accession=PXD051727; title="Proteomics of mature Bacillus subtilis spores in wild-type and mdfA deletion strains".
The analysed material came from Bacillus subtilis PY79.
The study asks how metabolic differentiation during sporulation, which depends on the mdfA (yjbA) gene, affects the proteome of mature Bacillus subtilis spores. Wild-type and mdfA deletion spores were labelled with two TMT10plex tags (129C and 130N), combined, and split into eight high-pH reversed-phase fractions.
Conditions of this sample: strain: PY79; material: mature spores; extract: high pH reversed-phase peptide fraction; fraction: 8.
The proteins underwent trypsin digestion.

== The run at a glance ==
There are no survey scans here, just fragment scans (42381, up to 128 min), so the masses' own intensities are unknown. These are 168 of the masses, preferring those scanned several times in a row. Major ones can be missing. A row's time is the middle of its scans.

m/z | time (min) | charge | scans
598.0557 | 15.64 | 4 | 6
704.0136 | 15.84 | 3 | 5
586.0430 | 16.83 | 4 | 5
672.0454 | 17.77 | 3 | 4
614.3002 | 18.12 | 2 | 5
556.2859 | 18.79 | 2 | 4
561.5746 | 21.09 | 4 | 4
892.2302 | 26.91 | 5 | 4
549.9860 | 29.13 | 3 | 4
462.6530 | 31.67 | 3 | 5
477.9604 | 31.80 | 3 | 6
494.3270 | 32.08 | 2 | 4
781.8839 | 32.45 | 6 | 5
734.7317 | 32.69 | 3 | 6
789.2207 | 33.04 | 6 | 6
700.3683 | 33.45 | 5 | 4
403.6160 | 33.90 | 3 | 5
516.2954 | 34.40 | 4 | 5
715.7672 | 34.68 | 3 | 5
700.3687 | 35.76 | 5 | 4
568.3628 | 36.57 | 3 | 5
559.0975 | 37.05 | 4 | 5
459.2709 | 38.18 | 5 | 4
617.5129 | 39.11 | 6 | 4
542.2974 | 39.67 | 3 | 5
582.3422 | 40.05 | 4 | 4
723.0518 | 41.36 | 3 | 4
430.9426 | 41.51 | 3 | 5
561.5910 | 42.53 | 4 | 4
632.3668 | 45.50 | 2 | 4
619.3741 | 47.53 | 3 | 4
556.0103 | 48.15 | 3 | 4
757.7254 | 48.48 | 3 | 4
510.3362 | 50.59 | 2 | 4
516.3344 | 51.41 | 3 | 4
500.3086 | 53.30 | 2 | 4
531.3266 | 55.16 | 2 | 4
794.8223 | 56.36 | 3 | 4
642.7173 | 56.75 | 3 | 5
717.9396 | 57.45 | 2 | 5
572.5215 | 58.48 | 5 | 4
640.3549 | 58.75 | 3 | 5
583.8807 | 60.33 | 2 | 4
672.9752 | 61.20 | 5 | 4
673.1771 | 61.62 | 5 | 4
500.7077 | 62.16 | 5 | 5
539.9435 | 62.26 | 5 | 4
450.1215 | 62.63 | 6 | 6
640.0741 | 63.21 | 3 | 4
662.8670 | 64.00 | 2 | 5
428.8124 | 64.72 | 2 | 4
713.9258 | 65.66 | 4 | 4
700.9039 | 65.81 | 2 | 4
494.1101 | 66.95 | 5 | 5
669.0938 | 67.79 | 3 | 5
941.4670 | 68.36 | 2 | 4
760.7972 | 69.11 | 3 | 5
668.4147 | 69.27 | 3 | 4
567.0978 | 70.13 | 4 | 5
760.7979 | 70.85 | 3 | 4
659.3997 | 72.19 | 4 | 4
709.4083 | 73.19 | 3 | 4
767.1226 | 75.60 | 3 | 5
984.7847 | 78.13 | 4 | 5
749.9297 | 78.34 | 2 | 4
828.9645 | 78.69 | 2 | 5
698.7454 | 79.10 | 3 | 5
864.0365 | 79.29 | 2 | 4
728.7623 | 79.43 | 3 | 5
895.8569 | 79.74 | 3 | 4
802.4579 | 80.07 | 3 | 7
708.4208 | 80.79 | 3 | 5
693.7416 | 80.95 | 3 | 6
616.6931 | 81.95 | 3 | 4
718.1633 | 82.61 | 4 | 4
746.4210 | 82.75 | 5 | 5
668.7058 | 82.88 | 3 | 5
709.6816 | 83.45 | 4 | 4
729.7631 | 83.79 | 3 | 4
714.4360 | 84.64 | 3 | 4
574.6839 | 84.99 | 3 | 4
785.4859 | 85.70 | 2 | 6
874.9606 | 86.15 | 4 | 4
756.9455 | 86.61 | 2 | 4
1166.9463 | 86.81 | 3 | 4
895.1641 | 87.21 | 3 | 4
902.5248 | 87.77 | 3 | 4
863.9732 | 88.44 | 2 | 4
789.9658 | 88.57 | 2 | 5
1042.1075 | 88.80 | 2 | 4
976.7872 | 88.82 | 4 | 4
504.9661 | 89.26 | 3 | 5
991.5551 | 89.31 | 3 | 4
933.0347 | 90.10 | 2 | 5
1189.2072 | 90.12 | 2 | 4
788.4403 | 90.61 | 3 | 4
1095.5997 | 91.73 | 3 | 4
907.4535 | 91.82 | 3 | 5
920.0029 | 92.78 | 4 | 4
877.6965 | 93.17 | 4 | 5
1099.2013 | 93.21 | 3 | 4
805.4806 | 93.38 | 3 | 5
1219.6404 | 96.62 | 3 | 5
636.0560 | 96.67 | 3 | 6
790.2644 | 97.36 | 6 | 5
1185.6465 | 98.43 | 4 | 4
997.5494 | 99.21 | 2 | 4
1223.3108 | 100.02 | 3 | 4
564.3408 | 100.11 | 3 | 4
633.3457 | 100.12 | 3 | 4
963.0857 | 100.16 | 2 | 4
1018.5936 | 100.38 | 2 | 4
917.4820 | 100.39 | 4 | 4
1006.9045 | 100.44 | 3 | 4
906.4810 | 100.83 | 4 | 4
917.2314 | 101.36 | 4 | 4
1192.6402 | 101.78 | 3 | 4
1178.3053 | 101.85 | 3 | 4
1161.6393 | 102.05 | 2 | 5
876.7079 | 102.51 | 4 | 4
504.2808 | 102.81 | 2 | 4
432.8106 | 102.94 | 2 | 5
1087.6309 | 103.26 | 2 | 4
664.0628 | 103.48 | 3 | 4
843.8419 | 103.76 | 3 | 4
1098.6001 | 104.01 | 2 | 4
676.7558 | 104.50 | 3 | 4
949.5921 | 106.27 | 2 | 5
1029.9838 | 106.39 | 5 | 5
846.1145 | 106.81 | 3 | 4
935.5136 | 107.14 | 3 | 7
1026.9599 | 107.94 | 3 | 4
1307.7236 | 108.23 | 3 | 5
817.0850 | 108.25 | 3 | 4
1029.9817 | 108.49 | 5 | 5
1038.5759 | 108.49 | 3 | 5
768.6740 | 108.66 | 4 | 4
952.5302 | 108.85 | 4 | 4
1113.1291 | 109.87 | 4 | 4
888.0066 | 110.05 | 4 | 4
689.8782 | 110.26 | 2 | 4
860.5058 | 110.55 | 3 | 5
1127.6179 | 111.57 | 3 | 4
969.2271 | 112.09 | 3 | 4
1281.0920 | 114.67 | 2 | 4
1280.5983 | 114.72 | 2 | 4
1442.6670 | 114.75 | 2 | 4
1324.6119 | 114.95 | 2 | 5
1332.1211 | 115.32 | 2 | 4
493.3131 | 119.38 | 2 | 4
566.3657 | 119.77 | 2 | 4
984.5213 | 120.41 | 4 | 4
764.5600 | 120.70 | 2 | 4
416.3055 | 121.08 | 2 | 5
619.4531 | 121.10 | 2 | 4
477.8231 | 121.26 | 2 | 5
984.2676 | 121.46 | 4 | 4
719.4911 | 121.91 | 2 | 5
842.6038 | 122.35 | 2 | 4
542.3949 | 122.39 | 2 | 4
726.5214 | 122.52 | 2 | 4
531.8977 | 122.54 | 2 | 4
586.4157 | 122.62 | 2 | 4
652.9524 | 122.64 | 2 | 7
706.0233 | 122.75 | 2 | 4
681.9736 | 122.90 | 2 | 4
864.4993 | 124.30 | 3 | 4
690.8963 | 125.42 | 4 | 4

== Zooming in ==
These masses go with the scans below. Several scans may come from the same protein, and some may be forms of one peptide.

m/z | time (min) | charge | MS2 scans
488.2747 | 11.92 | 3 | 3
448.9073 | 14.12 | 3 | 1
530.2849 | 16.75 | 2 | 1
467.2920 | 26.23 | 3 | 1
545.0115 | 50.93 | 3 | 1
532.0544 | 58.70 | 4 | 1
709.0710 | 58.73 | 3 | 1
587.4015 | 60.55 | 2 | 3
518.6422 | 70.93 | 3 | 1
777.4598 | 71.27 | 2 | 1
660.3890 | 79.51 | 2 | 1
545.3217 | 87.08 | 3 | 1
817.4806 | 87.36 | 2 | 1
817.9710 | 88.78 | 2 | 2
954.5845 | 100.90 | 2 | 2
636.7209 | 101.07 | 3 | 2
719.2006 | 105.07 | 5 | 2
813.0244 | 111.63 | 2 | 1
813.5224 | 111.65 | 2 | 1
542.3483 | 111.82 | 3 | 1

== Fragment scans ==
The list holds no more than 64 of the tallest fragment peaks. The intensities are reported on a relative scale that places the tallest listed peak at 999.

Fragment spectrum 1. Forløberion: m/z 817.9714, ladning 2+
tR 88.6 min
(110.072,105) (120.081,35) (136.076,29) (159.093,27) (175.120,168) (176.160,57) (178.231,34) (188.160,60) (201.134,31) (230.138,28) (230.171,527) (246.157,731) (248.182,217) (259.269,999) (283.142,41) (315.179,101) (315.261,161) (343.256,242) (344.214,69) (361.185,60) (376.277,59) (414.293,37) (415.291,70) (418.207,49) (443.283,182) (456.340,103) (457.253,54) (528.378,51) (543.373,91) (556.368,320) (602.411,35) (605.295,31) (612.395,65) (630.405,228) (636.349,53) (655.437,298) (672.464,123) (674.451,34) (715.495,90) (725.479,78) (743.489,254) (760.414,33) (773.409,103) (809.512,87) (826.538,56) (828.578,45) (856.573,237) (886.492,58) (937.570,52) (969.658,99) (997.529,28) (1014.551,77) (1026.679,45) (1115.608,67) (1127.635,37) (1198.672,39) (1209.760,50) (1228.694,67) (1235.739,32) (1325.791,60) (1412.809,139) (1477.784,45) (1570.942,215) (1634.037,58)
Best hit: [TMT6plex]-LLSSIILGTM[Oxidation]N[Deamidated]AR
Posterior probability: 0.90
Peak annotations: [(175.120, "y1"), (230.171, "cleaved tag"), (246.157, "y2"), (315.261, "a1"), (343.256, "b1"), (361.185, "y3"), (456.340, "b2"), (543.373, "b3"), (602.411, "a4"), (612.395, "b4-18"), (630.405, "b4"), (715.495, "a5"), (725.479, "b5-18"), (743.489, "b5"), (828.578, "a6"), (856.573, "b6"), (969.658, "b7"), (1026.679, "b8"), (1115.608, "y11-64"), (1228.694, "y12-64"), (1325.791, "b11-64")]

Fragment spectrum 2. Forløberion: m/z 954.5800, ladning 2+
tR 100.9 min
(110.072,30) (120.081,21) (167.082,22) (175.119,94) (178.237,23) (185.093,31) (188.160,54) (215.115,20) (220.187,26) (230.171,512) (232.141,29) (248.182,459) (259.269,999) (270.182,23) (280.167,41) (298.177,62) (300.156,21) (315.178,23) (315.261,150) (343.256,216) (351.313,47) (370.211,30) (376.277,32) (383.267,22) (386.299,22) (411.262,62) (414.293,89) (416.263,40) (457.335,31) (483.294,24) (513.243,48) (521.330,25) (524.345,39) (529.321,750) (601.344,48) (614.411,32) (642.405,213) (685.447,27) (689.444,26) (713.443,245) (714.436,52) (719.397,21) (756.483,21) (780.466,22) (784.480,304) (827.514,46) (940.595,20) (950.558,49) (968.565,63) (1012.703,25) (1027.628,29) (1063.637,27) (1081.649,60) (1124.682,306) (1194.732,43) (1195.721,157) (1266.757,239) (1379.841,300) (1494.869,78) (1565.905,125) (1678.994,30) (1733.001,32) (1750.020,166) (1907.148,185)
Best hit: [TMT6plex]-LADIAAPSILLGQAIGR
Posterior probability: 0.99
Peak annotations: [(167.082, "PS-18 internal"), (175.119, "y1"), (185.093, "PS internal"), (215.115, "y2-17"), (230.171, "cleaved tag"), (232.141, "y2"), (280.167, "PSI-18 internal"), (298.177, "PSI internal"), (300.156, "ADI internal"), (315.261, "a1"), (343.256, "b1"), (370.211, "LGQA internal"), (386.299, "a2"), (411.262, "PSIL internal"), (414.293, "b2"), (416.263, "y4"), (524.345, "PSILL internal"), (529.321, "b3"), (601.344, "y6"), (614.411, "a4"), (642.405, "b4"), (685.447, "a5"), (713.443, "b5"), (756.483, "a6"), (784.480, "b6"), (827.514, "y8"), (940.595, "y9"), (950.558, "b8-18"), (968.565, "b8"), (1027.628, "y10"), (1063.637, "b9-18"), (1081.649, "b9"), (1124.682, "y11"), (1194.732, "b10"), (1195.721, "y12"), (1266.757, "y13"), (1379.841, "y14"), (1494.869, "y15"), (1565.905, "y16")]

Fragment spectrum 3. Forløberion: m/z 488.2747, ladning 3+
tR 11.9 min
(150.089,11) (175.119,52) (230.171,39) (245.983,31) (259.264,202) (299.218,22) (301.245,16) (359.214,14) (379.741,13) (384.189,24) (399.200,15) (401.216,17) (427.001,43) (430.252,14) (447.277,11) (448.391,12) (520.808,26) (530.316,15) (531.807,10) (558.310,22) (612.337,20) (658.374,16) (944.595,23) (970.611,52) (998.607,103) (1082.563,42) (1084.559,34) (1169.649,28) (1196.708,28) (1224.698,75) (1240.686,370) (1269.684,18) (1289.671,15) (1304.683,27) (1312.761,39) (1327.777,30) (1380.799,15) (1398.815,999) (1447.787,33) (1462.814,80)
Best hit: [TMT6plex]-EAQM[Oxidation]K[TMT6plex]PER
Posterior probability: 0.90
Peak annotations: [(175.119, "y1"), (230.171, "cleaved tag"), (359.214, "b1"), (379.741, "y4(2+)"), (384.189, "y3-17"), (401.216, "y3"), (430.252, "b2"), (530.316, "a3"), (531.807, "b5(2+)"), (558.310, "b3"), (998.607, "b5-64"), (1224.698, "b7-64"), (1462.814, "prec")]

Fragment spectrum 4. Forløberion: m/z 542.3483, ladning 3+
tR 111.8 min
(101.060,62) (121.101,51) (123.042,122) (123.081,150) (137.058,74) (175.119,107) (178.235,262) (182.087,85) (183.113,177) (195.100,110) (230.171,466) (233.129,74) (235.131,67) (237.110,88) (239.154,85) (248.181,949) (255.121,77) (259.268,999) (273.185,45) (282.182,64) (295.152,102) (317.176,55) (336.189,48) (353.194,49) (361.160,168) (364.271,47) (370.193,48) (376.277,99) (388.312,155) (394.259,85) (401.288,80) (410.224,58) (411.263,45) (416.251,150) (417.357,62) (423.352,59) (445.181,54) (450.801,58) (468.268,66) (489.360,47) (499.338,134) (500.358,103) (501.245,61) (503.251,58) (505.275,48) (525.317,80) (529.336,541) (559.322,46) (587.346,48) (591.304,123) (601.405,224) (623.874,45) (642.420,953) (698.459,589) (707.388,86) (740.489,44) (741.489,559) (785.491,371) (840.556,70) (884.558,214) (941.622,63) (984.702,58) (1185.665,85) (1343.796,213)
Best hit: [TMT6plex]-WLLVVSPTVLIR
Posterior probability: 0.99
Peak annotations: [(175.119, "y1"), (230.171, "cleaved tag"), (401.288, "y3"), (411.263, "PTVL internal"), (416.251, "b1"), (500.358, "y4"), (529.336, "b2"), (601.405, "y5"), (642.420, "b3"), (698.459, "y6"), (741.489, "b4"), (785.491, "y7"), (840.556, "b5"), (884.558, "y8")]

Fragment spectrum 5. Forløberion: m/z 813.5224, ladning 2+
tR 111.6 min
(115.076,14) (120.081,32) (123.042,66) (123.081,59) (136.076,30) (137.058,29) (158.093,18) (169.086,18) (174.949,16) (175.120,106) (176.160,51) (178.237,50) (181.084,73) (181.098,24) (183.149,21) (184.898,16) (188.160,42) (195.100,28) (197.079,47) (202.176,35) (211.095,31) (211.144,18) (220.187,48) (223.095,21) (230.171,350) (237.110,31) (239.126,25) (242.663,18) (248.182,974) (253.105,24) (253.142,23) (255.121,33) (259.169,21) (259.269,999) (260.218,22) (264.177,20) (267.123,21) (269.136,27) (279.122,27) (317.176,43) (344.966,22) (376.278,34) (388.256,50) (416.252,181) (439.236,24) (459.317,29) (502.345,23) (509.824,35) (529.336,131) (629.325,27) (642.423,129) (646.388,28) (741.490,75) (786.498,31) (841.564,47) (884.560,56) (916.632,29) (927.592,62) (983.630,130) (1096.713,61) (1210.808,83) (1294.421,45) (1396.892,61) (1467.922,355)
Best hit: [TMT6plex]-WLLVVSPTVLIR as its M+1 isotope
Posterior probability: 0.99
Peak annotations: [(158.093, "y1-17"), (175.120, "y1"), (230.171, "cleaved tag"), (388.256, "a1"), (416.252, "b1"), (529.336, "b2"), (642.423, "b3"), (741.490, "b4"), (884.560, "y8"), (927.592, "b6"), (983.630, "y9"), (1096.713, "y10")]

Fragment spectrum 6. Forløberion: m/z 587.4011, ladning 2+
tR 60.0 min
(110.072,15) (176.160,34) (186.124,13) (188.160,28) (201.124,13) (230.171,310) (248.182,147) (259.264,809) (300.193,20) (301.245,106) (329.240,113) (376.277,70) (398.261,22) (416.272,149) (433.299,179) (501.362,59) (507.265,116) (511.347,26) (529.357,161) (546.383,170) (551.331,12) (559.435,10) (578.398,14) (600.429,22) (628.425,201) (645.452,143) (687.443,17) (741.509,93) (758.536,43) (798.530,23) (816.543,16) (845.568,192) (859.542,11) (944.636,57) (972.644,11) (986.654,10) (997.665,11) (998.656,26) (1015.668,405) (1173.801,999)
Best hit: [TMT6plex]-VSIVIGK[TMT6plex]
Posterior probability: 0.99
Peak annotations: [(230.171, "cleaved tag"), (300.193, "SIV internal"), (301.245, "a1"), (329.240, "b1"), (376.277, "y1"), (398.261, "b2-18"), (416.272, "b2"), (433.299, "y2"), (501.362, "a3"), (511.347, "b3-18"), (529.357, "b3"), (546.383, "y3"), (578.398, "prec-18(2+)"), (600.429, "a4"), (628.425, "b4"), (645.452, "y4"), (741.509, "b5"), (758.536, "y5"), (798.530, "b6"), (845.568, "y6"), (1173.801, "prec")]

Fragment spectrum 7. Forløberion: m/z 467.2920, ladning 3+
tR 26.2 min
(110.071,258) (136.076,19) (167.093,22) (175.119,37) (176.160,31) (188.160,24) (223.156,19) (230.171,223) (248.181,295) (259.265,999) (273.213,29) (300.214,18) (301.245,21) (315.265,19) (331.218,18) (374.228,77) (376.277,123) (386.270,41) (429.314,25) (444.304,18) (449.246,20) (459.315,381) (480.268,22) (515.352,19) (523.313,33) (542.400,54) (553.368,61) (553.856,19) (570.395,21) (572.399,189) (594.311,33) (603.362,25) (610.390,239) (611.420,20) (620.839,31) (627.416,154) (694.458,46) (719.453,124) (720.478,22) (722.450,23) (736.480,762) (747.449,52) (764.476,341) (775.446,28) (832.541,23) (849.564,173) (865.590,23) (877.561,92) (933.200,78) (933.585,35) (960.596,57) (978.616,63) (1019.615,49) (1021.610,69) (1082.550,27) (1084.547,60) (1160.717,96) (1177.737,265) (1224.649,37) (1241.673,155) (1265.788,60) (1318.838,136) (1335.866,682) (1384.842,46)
Best hit: [TMT6plex]-RALGHLM[Oxidation]K[TMT6plex]
Posterior probability: 0.99
Peak annotations: [(110.071, "Imm-H"), (230.171, "cleaved tag"), (374.228, "b5-17(2+)"), (376.277, "y1"), (386.270, "b1"), (429.314, "a2"), (459.315, "y2-64"), (523.313, "y2"), (542.400, "a3"), (553.368, "b3-17"), (570.395, "b3"), (572.399, "y3-64"), (610.390, "b4-17"), (627.416, "b4"), (736.480, "a5"), (747.449, "b5-17"), (764.476, "b5"), (849.564, "a6"), (877.561, "b6"), (960.596, "b7-64")]

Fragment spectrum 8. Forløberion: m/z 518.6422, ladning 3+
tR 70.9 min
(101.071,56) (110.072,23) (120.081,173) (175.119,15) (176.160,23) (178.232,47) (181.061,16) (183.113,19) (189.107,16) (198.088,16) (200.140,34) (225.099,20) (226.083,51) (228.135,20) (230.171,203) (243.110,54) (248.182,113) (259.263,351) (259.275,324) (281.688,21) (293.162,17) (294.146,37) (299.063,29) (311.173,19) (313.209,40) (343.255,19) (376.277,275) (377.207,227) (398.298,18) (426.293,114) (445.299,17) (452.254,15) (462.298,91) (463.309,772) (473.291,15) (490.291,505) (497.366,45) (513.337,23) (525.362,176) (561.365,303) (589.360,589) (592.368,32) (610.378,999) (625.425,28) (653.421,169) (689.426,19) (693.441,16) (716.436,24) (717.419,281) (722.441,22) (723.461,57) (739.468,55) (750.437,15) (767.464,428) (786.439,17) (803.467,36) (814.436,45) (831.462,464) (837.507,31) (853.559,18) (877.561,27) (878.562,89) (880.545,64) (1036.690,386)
Best hit: [TMT6plex]-M[Oxidation]LVQNIFSK[TMT6plex]
Posterior probability: 0.99
Peak annotations: [(101.071, "Imm-Q"), (120.081, "Imm-F"), (200.140, "VQ-28 internal"), (228.135, "VQ internal"), (230.171, "cleaved tag"), (243.110, "QN internal"), (376.277, "y1"), (377.207, "b1"), (426.293, "b2-64"), (445.299, "y2-18"), (462.298, "a2"), (463.309, "y2"), (490.291, "b2"), (525.362, "b3-64"), (561.365, "a3"), (589.360, "b3"), (592.368, "y3-18"), (610.378, "y3"), (653.421, "b4-64"), (689.426, "a4"), (717.419, "b4"), (723.461, "y4"), (767.464, "b5-64"), (803.467, "a5"), (814.436, "b5-17"), (831.462, "b5"), (837.507, "y5"), (880.545, "b6-64")]

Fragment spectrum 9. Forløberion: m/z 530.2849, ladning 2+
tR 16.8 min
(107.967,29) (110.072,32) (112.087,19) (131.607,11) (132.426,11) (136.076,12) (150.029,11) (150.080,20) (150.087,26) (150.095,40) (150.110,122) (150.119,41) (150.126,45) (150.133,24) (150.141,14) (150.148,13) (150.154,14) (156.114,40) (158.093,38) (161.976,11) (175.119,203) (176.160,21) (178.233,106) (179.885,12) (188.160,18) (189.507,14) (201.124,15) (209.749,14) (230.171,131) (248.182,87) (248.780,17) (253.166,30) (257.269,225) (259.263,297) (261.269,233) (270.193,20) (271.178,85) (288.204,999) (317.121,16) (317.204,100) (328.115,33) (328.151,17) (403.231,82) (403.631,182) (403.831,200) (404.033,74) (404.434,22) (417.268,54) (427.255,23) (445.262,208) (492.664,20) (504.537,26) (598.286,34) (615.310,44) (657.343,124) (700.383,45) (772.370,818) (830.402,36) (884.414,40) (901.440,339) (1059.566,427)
Best hit: [TMT6plex]-SQPDDIR
Posterior probability: 0.99
Peak annotations: [(112.087, "Imm-R-17"), (158.093, "y1-17"), (175.119, "y1"), (230.171, "cleaved tag"), (270.193, "y2-18"), (271.178, "y2-17"), (288.204, "y2"), (317.204, "b1"), (328.115, "PDD internal"), (403.231, "y3"), (417.268, "a2"), (427.255, "b2-18"), (445.262, "b2"), (598.286, "y5-17"), (615.310, "y5"), (657.343, "b4"), (772.370, "b5"), (1059.566, "prec")]

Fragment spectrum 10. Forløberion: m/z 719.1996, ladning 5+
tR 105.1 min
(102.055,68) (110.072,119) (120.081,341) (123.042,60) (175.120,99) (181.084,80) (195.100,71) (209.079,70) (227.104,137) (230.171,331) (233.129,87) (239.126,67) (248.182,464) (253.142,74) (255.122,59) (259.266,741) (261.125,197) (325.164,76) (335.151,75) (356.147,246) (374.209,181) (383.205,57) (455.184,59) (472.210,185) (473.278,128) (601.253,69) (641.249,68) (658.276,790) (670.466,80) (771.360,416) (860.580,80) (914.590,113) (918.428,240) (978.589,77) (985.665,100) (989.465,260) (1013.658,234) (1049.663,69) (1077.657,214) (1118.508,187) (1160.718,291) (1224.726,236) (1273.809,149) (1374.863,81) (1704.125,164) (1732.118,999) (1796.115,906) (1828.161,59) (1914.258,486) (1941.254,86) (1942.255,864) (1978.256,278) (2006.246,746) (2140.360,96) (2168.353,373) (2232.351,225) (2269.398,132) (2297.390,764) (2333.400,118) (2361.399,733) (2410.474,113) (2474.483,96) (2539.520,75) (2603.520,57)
Best hit: [TMT6plex]-M[Oxidation]K[TMT6plex]PFVFITK[TMT6plex]PIPEEIEAFIGEHC[Carbamidomethyl]R
Posterior probability: 0.99
Peak annotations: [(102.055, "Imm-E"), (110.072, "Imm-H"), (120.081, "Imm-F"), (175.120, "y1"), (227.104, "PE internal"), (230.171, "cleaved tag"), (335.151, "y2"), (356.147, "PEE internal"), (455.184, "y3-17"), (472.210, "y3"), (601.253, "y4"), (641.249, "y5-17"), (658.276, "y5"), (670.466, "b2-64"), (771.360, "y6"), (914.590, "b4-64"), (918.428, "y7"), (978.589, "b4"), (989.465, "y8"), (1013.658, "b5-64"), (1049.663, "a5"), (1077.657, "b5"), (1118.508, "y9"), (1224.726, "b6"), (1273.809, "b7-64"), (1374.863, "b8-64"), (1732.118, "b9-64"), (1796.115, "b9"), (1942.255, "b11-64"), (1978.256, "a11"), (2006.246, "b11"), (2168.353, "b13-64"), (2232.351, "b13"), (2297.390, "b14-64"), (2333.400, "a14"), (2361.399, "b14"), (2410.474, "b15-64"), (2474.483, "b15"), (2539.520, "b16-64"), (2603.520, "b16")]

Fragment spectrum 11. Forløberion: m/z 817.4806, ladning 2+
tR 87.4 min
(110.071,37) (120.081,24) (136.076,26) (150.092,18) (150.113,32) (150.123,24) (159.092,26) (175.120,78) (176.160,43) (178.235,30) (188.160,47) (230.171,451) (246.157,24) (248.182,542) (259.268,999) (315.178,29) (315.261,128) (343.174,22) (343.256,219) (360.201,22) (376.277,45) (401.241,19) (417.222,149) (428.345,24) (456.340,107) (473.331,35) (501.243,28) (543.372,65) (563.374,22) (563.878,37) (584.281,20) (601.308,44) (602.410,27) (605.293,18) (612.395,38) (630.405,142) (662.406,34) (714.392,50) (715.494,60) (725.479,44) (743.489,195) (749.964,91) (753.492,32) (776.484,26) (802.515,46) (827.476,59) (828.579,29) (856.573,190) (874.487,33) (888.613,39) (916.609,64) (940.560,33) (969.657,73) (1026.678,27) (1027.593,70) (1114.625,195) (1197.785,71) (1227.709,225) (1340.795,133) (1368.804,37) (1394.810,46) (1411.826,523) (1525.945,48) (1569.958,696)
Against scan 1, this peptide measures about 0.98 Da lighter. The peaks in common include that scan's b3, b4, b5, b6, b7, b8, y1 and y2. Moved by the same mass: scan 1's y3 to 360.201.
Best hit: [TMT6plex]-LLSSIILGTM[Oxidation]NAR
Posterior probability: 0.99
Peak annotations: [(175.120, "y1"), (230.171, "cleaved tag"), (246.157, "y2"), (315.261, "a1"), (343.174, "y3-17"), (343.256, "b1"), (360.201, "y3"), (401.241, "LSSI internal"), (428.345, "a2"), (456.340, "b2"), (543.372, "b3"), (601.308, "y6-64"), (602.410, "a4"), (612.395, "b4-18"), (630.405, "b4"), (714.392, "y7-64"), (715.494, "a5"), (725.479, "b5-18"), (743.489, "b5"), (827.476, "y8-64"), (828.579, "a6"), (856.573, "b6"), (940.560, "y9-64"), (969.657, "b7"), (1026.678, "b8"), (1027.593, "y10-64"), (1114.625, "y11-64"), (1227.709, "y12-64")]

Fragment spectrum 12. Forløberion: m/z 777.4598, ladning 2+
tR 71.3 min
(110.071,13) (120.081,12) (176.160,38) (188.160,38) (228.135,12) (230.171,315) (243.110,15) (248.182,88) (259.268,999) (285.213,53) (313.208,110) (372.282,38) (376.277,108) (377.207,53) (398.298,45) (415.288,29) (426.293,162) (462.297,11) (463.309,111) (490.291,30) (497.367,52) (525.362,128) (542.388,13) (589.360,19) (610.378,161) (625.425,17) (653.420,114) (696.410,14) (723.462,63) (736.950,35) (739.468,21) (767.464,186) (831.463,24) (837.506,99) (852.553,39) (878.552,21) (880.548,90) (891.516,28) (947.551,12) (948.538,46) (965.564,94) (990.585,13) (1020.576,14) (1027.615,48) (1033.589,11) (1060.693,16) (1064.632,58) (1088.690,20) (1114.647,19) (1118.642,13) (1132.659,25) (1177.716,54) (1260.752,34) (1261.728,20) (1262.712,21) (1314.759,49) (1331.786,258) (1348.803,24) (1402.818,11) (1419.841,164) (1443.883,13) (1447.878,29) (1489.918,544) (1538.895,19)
The same neutral mass as scan 8, in a different charge state and at about the same time. The peaks in common include scan 8's b2, b3, b5, y1, y2, y3, y4 and y5.
Best hit: [TMT6plex]-M[Oxidation]LVQNIFSK[TMT6plex]
Posterior probability: 0.99
Peak annotations: [(120.081, "Imm-F"), (230.171, "cleaved tag"), (376.277, "y1"), (377.207, "b1"), (426.293, "b2-64"), (462.297, "a2"), (463.309, "y2"), (490.291, "b2"), (525.362, "b3-64"), (589.360, "b3"), (610.378, "y3"), (653.420, "b4-64"), (723.462, "y4"), (767.464, "b5-64"), (831.463, "b5"), (837.506, "y5"), (880.548, "b6-64"), (947.551, "y6-18"), (948.538, "y6-17"), (965.564, "y6"), (1027.615, "b7-64"), (1064.632, "y7"), (1114.647, "b8-64"), (1177.716, "y8")]

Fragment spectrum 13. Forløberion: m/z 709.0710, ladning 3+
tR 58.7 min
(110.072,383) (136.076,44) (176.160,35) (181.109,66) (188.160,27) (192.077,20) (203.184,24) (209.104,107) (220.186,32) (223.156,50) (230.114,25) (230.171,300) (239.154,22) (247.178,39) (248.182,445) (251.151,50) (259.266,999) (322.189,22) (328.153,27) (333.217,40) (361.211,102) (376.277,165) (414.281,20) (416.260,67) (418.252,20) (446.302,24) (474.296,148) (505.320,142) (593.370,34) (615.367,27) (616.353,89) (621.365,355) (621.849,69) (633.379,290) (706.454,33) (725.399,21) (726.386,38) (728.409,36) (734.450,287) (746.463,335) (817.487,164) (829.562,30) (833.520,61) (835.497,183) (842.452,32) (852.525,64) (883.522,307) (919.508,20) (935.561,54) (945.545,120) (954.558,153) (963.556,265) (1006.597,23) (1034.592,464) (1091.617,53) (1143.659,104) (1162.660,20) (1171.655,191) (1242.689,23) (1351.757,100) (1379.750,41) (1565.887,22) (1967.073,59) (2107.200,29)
Best hit: [TMT6plex]-MLFITQAHAHLQEK[TMT6plex]
Posterior probability: 0.99
Peak annotations: [(110.072, "Imm-H"), (181.109, "AH-28 internal"), (209.104, "AH internal"), (223.156, "HL-28 internal"), (230.114, "TQ internal"), (230.171, "cleaved tag"), (251.151, "HL internal"), (322.189, "AHL internal"), (333.217, "a1"), (361.211, "b1"), (376.277, "y1"), (446.302, "a2"), (474.296, "b2"), (505.320, "y2"), (593.370, "a3"), (615.367, "y3-18"), (616.353, "y3-17"), (621.365, "b3"), (621.849, "b9(2+)"), (633.379, "y3"), (706.454, "a4"), (734.450, "b4"), (746.463, "y4"), (817.487, "b5-18"), (835.497, "b5"), (883.522, "y5"), (935.561, "a6"), (945.545, "b6-18"), (954.558, "y6"), (963.556, "b6"), (1006.597, "a7"), (1034.592, "b7"), (1091.617, "y7"), (1143.659, "a8"), (1162.660, "y8"), (1171.655, "b8"), (1242.689, "b9"), (1351.757, "a10"), (1379.750, "b10")]

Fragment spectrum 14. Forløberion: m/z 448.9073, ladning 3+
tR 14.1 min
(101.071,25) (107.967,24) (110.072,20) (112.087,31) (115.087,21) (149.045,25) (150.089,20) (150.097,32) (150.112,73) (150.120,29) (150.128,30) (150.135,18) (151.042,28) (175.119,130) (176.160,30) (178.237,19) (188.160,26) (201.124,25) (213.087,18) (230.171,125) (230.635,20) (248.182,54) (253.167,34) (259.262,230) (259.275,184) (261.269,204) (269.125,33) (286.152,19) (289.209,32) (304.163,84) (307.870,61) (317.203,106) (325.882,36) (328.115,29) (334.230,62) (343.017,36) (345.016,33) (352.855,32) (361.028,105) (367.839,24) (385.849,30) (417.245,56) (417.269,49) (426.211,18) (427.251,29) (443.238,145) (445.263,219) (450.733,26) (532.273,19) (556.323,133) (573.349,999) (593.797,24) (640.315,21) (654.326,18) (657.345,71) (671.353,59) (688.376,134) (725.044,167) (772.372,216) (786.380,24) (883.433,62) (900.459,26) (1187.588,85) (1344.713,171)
Against scan 9, this peptide measures about 285.14 Da heavier. Recurring here: that scan's b1, b2, b4, b5 and y1. Shifted by that mass: that scan's y2 to 573.349 (y4 here), y3 to 688.376 (y5 here), y5 to 900.459 (y7 here).
Best hit: [TMT6plex]-SQPDDIRER
Posterior probability: 0.99
Peak annotations: [(101.071, "Imm-Q"), (112.087, "Imm-R-17"), (175.119, "y1"), (213.087, "PD internal"), (230.171, "cleaved tag"), (230.635, "y3(2+)"), (286.152, "y2-18"), (289.209, "a1"), (304.163, "y2"), (317.203, "b1"), (328.115, "PDD internal"), (417.269, "a2"), (427.251, "b2-18"), (443.238, "prec-17(3+)"), (445.263, "b2"), (450.733, "y7(2+)"), (556.323, "y4-17"), (573.349, "y4"), (640.315, "b4-17"), (657.345, "b4"), (671.353, "y5-17"), (688.376, "y5"), (772.372, "b5"), (786.380, "y6-17"), (883.433, "y7-17"), (900.459, "y7"), (1344.713, "prec")]

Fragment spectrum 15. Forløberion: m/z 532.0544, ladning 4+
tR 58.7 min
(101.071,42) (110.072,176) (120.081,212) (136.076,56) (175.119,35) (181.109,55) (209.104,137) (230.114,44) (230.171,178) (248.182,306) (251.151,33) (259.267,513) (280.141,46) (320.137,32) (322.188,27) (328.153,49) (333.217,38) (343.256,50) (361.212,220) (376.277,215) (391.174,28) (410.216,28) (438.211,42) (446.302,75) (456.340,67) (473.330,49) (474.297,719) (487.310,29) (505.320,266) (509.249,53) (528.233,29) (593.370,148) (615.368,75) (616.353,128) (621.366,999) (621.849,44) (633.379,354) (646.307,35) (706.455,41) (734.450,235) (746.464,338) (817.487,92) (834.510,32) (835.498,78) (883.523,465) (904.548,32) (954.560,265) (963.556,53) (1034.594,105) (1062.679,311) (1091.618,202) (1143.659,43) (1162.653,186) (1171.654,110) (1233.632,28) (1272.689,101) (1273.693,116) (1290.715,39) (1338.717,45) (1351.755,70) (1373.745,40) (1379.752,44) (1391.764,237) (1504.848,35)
Same neutral mass as scan 13, in a different charge state and at about the same time. Shared peaks include that scan's y1, y2, y3, y4, y5, y6, y7 and y8.
Best hit: [TMT6plex]-MLFITQAHAHLQEK[TMT6plex]
Posterior probability: 0.99
Peak annotations: [(101.071, "Imm-Q"), (110.072, "Imm-H"), (120.081, "Imm-F"), (181.109, "AH-28 internal"), (209.104, "AH internal"), (230.114, "TQ internal"), (230.171, "cleaved tag"), (251.151, "HL internal"), (280.141, "AHA internal"), (322.188, "AHL internal"), (333.217, "a1"), (361.212, "b1"), (376.277, "y1"), (438.211, "TQAH internal"), (446.302, "a2"), (474.297, "b2"), (487.310, "y2-18"), (505.320, "y2"), (593.370, "a3"), (615.368, "y3-18"), (616.353, "y3-17"), (621.366, "b3"), (621.849, "b9(2+)"), (633.379, "y3"), (706.455, "a4"), (734.450, "b4"), (746.464, "y4"), (817.487, "b5-18"), (835.498, "b5"), (883.523, "y5"), (954.560, "y6"), (963.556, "b6"), (1034.594, "b7"), (1091.618, "y7"), (1143.659, "a8"), (1162.653, "y8"), (1171.654, "b8"), (1273.693, "y9-17"), (1290.715, "y9"), (1351.755, "a10"), (1373.745, "y10-18"), (1379.752, "b10"), (1391.764, "y10"), (1504.848, "y11")]

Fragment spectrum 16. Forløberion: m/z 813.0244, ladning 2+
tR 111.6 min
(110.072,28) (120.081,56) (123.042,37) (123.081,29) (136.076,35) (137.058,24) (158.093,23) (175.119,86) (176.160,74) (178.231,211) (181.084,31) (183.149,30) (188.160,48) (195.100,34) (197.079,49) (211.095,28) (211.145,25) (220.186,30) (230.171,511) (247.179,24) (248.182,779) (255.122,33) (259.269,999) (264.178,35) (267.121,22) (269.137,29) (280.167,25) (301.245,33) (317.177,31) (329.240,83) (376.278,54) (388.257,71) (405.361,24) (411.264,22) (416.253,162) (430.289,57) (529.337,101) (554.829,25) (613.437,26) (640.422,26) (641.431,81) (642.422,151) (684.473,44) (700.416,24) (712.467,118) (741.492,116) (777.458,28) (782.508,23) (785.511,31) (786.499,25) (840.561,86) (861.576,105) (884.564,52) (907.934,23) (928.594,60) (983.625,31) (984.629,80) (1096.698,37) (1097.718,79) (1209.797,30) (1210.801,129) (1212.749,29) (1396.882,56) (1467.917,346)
The same neutral mass as scan 4, at another charge and at about the same time. Recurring here: that scan's b1, b2, b3, b4, b5, y1 and y8.
Best hit: [TMT6plex]-WLLVVSPTVLIR
Posterior probability: 0.99
Peak annotations: [(158.093, "y1-17"), (175.119, "y1"), (230.171, "cleaved tag"), (388.257, "a1"), (416.253, "b1"), (529.337, "b2"), (642.422, "b3"), (741.492, "b4"), (840.561, "b5"), (884.564, "y8"), (983.625, "y9"), (1209.797, "y11")]

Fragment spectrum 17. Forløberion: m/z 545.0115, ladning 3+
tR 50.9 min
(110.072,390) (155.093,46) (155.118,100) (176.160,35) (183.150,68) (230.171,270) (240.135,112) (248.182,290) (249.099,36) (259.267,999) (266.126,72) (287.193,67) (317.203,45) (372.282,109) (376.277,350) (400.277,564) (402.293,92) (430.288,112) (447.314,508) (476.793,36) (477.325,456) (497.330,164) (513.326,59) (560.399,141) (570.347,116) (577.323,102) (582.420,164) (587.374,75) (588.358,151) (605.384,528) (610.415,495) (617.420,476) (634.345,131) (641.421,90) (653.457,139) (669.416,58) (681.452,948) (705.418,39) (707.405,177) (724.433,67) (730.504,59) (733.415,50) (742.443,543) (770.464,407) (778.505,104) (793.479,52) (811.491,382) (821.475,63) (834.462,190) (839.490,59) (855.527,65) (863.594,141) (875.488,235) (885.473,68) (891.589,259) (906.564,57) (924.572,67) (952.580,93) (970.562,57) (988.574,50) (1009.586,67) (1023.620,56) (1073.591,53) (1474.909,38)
Best hit: [TMT6plex]-GLPIAPIHQTK[TMT6plex]
Posterior probability: 0.99
Peak annotations: [(110.072, "Imm-H"), (230.171, "cleaved tag"), (266.126, "HQ internal"), (287.193, "b1"), (372.282, "a2"), (376.277, "y1"), (400.277, "b2"), (476.793, "y6(2+)"), (477.325, "y2"), (497.330, "b3"), (570.347, "b9-17(2+)"), (582.420, "a4"), (587.374, "y3-18"), (588.358, "y3-17"), (605.384, "y3"), (610.415, "b4"), (653.457, "a5"), (681.452, "b5"), (724.433, "y4-18"), (742.443, "y4"), (778.505, "b6"), (855.527, "y5"), (863.594, "a7"), (891.589, "b7"), (952.580, "y6"), (1023.620, "y7")]

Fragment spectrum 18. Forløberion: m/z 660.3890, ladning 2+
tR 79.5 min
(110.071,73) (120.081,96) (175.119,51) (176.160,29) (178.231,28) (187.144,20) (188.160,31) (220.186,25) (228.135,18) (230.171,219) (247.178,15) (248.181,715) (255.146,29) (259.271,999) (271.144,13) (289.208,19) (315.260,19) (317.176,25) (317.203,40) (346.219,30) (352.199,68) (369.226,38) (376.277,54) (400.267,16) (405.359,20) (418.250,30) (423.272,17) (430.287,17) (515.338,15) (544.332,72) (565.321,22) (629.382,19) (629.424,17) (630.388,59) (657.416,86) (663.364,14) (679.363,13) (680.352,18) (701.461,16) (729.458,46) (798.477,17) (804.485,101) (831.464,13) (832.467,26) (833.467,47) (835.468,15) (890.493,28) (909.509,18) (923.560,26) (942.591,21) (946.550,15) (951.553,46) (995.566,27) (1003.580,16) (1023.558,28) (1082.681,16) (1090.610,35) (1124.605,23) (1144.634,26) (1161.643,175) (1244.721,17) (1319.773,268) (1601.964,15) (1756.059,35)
Best hit: [TMT6plex]-SINIFFPPR
Posterior probability: 0.99
Peak annotations: [(120.081, "Imm-F"), (175.119, "y1"), (230.171, "cleaved tag"), (255.146, "y2-17"), (289.208, "a1"), (317.203, "b1"), (352.199, "y3-17"), (369.226, "y3"), (430.287, "b2"), (544.332, "b3"), (629.424, "a4"), (657.416, "b4"), (663.364, "y5"), (804.485, "b5"), (890.493, "y7"), (923.560, "a6"), (951.553, "b6"), (1003.580, "y8"), (1319.773, "prec")]

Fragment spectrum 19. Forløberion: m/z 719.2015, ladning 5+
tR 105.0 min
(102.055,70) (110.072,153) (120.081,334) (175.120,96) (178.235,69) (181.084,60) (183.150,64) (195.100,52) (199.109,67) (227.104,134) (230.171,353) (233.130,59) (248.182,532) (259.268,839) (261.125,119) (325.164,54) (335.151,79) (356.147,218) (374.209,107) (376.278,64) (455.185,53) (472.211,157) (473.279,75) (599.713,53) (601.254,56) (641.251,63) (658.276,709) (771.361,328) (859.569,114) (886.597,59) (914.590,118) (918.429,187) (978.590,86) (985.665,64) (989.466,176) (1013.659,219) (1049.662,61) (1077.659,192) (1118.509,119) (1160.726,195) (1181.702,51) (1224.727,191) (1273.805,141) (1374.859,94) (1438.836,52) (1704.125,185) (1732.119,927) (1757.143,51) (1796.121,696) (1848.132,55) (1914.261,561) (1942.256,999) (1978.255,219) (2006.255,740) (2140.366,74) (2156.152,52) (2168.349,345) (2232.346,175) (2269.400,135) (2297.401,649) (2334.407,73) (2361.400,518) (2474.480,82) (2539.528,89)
Same precursor as scan 10 and at about the same time. Shared peaks include scan 10's y2, y3, y4, y5, y6, y7, y8 and y9.
Best hit: [TMT6plex]-M[Oxidation]K[TMT6plex]PFVFITK[TMT6plex]PIPEEIEAFIGEHC[Carbamidomethyl]R
Posterior probability: 0.99
Peak annotations: [(102.055, "Imm-E"), (110.072, "Imm-H"), (120.081, "Imm-F"), (175.120, "y1"), (230.171, "cleaved tag"), (335.151, "y2"), (356.147, "PEE internal"), (455.185, "y3-17"), (472.211, "y3"), (601.254, "y4"), (641.251, "y5-17"), (658.276, "y5"), (771.361, "y6"), (914.590, "b4-64"), (918.429, "y7"), (978.590, "b4"), (989.466, "y8"), (1013.659, "b5-64"), (1049.662, "a5"), (1077.659, "b5"), (1118.509, "y9"), (1160.726, "b6-64"), (1224.727, "b6"), (1374.859, "b8-64"), (1732.119, "b9-64"), (1796.121, "b9"), (1942.256, "b11-64"), (1978.255, "a11"), (2006.255, "b11"), (2168.349, "b13-64"), (2232.346, "b13"), (2297.401, "b14-64"), (2361.400, "b14"), (2474.480, "b15"), (2539.528, "b16-64")]

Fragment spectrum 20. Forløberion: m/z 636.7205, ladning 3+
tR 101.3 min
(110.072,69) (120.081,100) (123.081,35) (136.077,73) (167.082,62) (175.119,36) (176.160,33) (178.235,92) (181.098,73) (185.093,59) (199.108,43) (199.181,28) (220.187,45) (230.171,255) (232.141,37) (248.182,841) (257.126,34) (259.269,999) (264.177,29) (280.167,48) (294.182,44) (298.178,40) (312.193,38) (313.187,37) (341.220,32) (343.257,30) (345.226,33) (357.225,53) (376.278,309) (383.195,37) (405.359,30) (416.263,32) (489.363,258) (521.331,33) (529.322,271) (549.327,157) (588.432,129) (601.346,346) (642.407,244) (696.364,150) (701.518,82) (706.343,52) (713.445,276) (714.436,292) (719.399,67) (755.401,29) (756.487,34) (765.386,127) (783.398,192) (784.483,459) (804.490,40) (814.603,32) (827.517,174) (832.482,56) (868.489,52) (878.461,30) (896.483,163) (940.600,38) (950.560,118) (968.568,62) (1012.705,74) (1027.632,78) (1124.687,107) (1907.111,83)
The same neutral mass as scan 2, at another charge and at about the same time. The peaks in common include that scan's y1, y2, y4, y6, y8, y9, y10 and y11.
Best hit: [TMT6plex]-LADIAAPSILLGQAIGR
Posterior probability: 0.99
Peak annotations: [(175.119, "y1"), (230.171, "cleaved tag"), (232.141, "y2"), (257.126, "GQA internal"), (280.167, "PSI-18 internal"), (298.178, "PSI internal"), (313.187, "QAI internal"), (343.257, "b1"), (345.226, "y3"), (416.263, "y4"), (529.322, "b3"), (601.346, "y6"), (642.407, "b4"), (713.445, "b5"), (714.436, "y7"), (756.487, "a6"), (784.483, "b6"), (827.517, "y8"), (940.600, "y9"), (950.560, "b8-18"), (968.568, "b8"), (1027.632, "y10"), (1124.687, "y11")]

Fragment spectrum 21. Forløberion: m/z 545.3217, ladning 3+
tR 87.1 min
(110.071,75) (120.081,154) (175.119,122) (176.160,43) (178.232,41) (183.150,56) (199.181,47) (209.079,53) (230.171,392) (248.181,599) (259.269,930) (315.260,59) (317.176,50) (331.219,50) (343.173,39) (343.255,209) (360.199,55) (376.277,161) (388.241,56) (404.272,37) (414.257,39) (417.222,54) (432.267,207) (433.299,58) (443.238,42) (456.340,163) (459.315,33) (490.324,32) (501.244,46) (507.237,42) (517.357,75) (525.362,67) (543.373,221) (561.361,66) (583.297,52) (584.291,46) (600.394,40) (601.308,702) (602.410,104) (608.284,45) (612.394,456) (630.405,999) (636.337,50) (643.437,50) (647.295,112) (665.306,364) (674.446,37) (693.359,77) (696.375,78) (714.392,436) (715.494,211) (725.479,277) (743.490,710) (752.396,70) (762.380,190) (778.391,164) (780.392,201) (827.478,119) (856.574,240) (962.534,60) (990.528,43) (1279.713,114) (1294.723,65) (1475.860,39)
The same neutral mass as scan 11, in a different charge state and at about the same time. The peaks in common include scan 11's b1, b2, b3, b4, b5, b6, y1 and y3.
Best hit: [TMT6plex]-LLSSIILGTM[Oxidation]NAR
Posterior probability: 0.99
Peak annotations: [(175.119, "y1"), (230.171, "cleaved tag"), (315.260, "a1"), (343.173, "y3-17"), (343.255, "b1"), (360.199, "y3"), (443.238, "y4-64"), (456.340, "b2"), (507.237, "y4"), (525.362, "b3-18"), (543.373, "b3"), (601.308, "y6-64"), (602.410, "a4"), (608.284, "y5"), (612.394, "b4-18"), (630.405, "b4"), (647.295, "y6-18"), (665.306, "y6"), (714.392, "y7-64"), (715.494, "a5"), (725.479, "b5-18"), (743.490, "b5"), (778.391, "y7"), (827.478, "y8-64"), (856.574, "b6")]

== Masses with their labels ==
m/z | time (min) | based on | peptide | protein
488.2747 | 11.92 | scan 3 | [TMT6plex]-EAQM[Oxidation]K[TMT6plex]PER | cotS
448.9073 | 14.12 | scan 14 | [TMT6plex]-SQPDDIRER | yitL
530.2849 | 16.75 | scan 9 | [TMT6plex]-SQPDDIR | yitL
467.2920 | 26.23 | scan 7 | [TMT6plex]-RALGHLM[Oxidation]K[TMT6plex] | yitL
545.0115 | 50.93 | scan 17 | [TMT6plex]-GLPIAPIHQTK[TMT6plex] | cotS
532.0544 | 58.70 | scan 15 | [TMT6plex]-MLFITQAHAHLQEK[TMT6plex] | cotS
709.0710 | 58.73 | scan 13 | [TMT6plex]-MLFITQAHAHLQEK[TMT6plex] | cotS
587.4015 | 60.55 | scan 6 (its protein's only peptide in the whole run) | [TMT6plex]-VSIVIGK[TMT6plex] | lrpA (rests on one peptide)
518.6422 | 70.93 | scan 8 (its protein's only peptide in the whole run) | [TMT6plex]-M[Oxidation]LVQNIFSK[TMT6plex] | cotW (rests on one peptide)
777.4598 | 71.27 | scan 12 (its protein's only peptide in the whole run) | [TMT6plex]-M[Oxidation]LVQNIFSK[TMT6plex] | cotW (rests on one peptide)
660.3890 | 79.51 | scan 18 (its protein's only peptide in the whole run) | [TMT6plex]-SINIFFPPR | bacB (rests on one peptide)
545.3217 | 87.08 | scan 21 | [TMT6plex]-LLSSIILGTM[Oxidation]NAR | ykjA
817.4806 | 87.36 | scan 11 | [TMT6plex]-LLSSIILGTM[Oxidation]NAR | ykjA
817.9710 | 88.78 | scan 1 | [TMT6plex]-LLSSIILGTM[Oxidation]N[Deamidated]AR | ykjA
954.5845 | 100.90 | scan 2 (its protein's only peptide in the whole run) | [TMT6plex]-LADIAAPSILLGQAIGR | lgt (rests on one peptide)
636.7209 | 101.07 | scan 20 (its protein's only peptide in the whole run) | [TMT6plex]-LADIAAPSILLGQAIGR | lgt (rests on one peptide)
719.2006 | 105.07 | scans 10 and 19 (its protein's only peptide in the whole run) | [TMT6plex]-M[Oxidation]K[TMT6plex]PFVFITK[TMT6plex]PIPEEIEAFIGEHC[Carbamidomethyl]R | Glyoxylate reductase / Glyoxylate reductase / Hydroxypyruvate reductase (A0AAP1E3X5) (rests on one peptide)
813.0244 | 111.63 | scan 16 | [TMT6plex]-WLLVVSPTVLIR | ykjA
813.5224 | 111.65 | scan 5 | [TMT6plex]-WLLVVSPTVLIR as its M+1 isotope | ykjA
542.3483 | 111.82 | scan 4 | [TMT6plex]-WLLVVSPTVLIR | ykjA

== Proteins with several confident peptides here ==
- Scans 1, 4, 5, 11, 16 and 21: 2 peptides of UPF0702 transmembrane protein YkjA (ykjA, P49853). These scans cover residues 86-97 and 205-217 of its 243 residues.
- Scans 3, 13, 15 and 17: 3 peptides of Spore coat protein S (cotS, P46914). These scans cover residues 50-82 of its 351 residues.
- Scans 7, 9 and 14: 3 peptides of Uncharacterized protein YitL (yitL, O06747). These scans cover residues 258-266 and 276-283 of its 298 residues.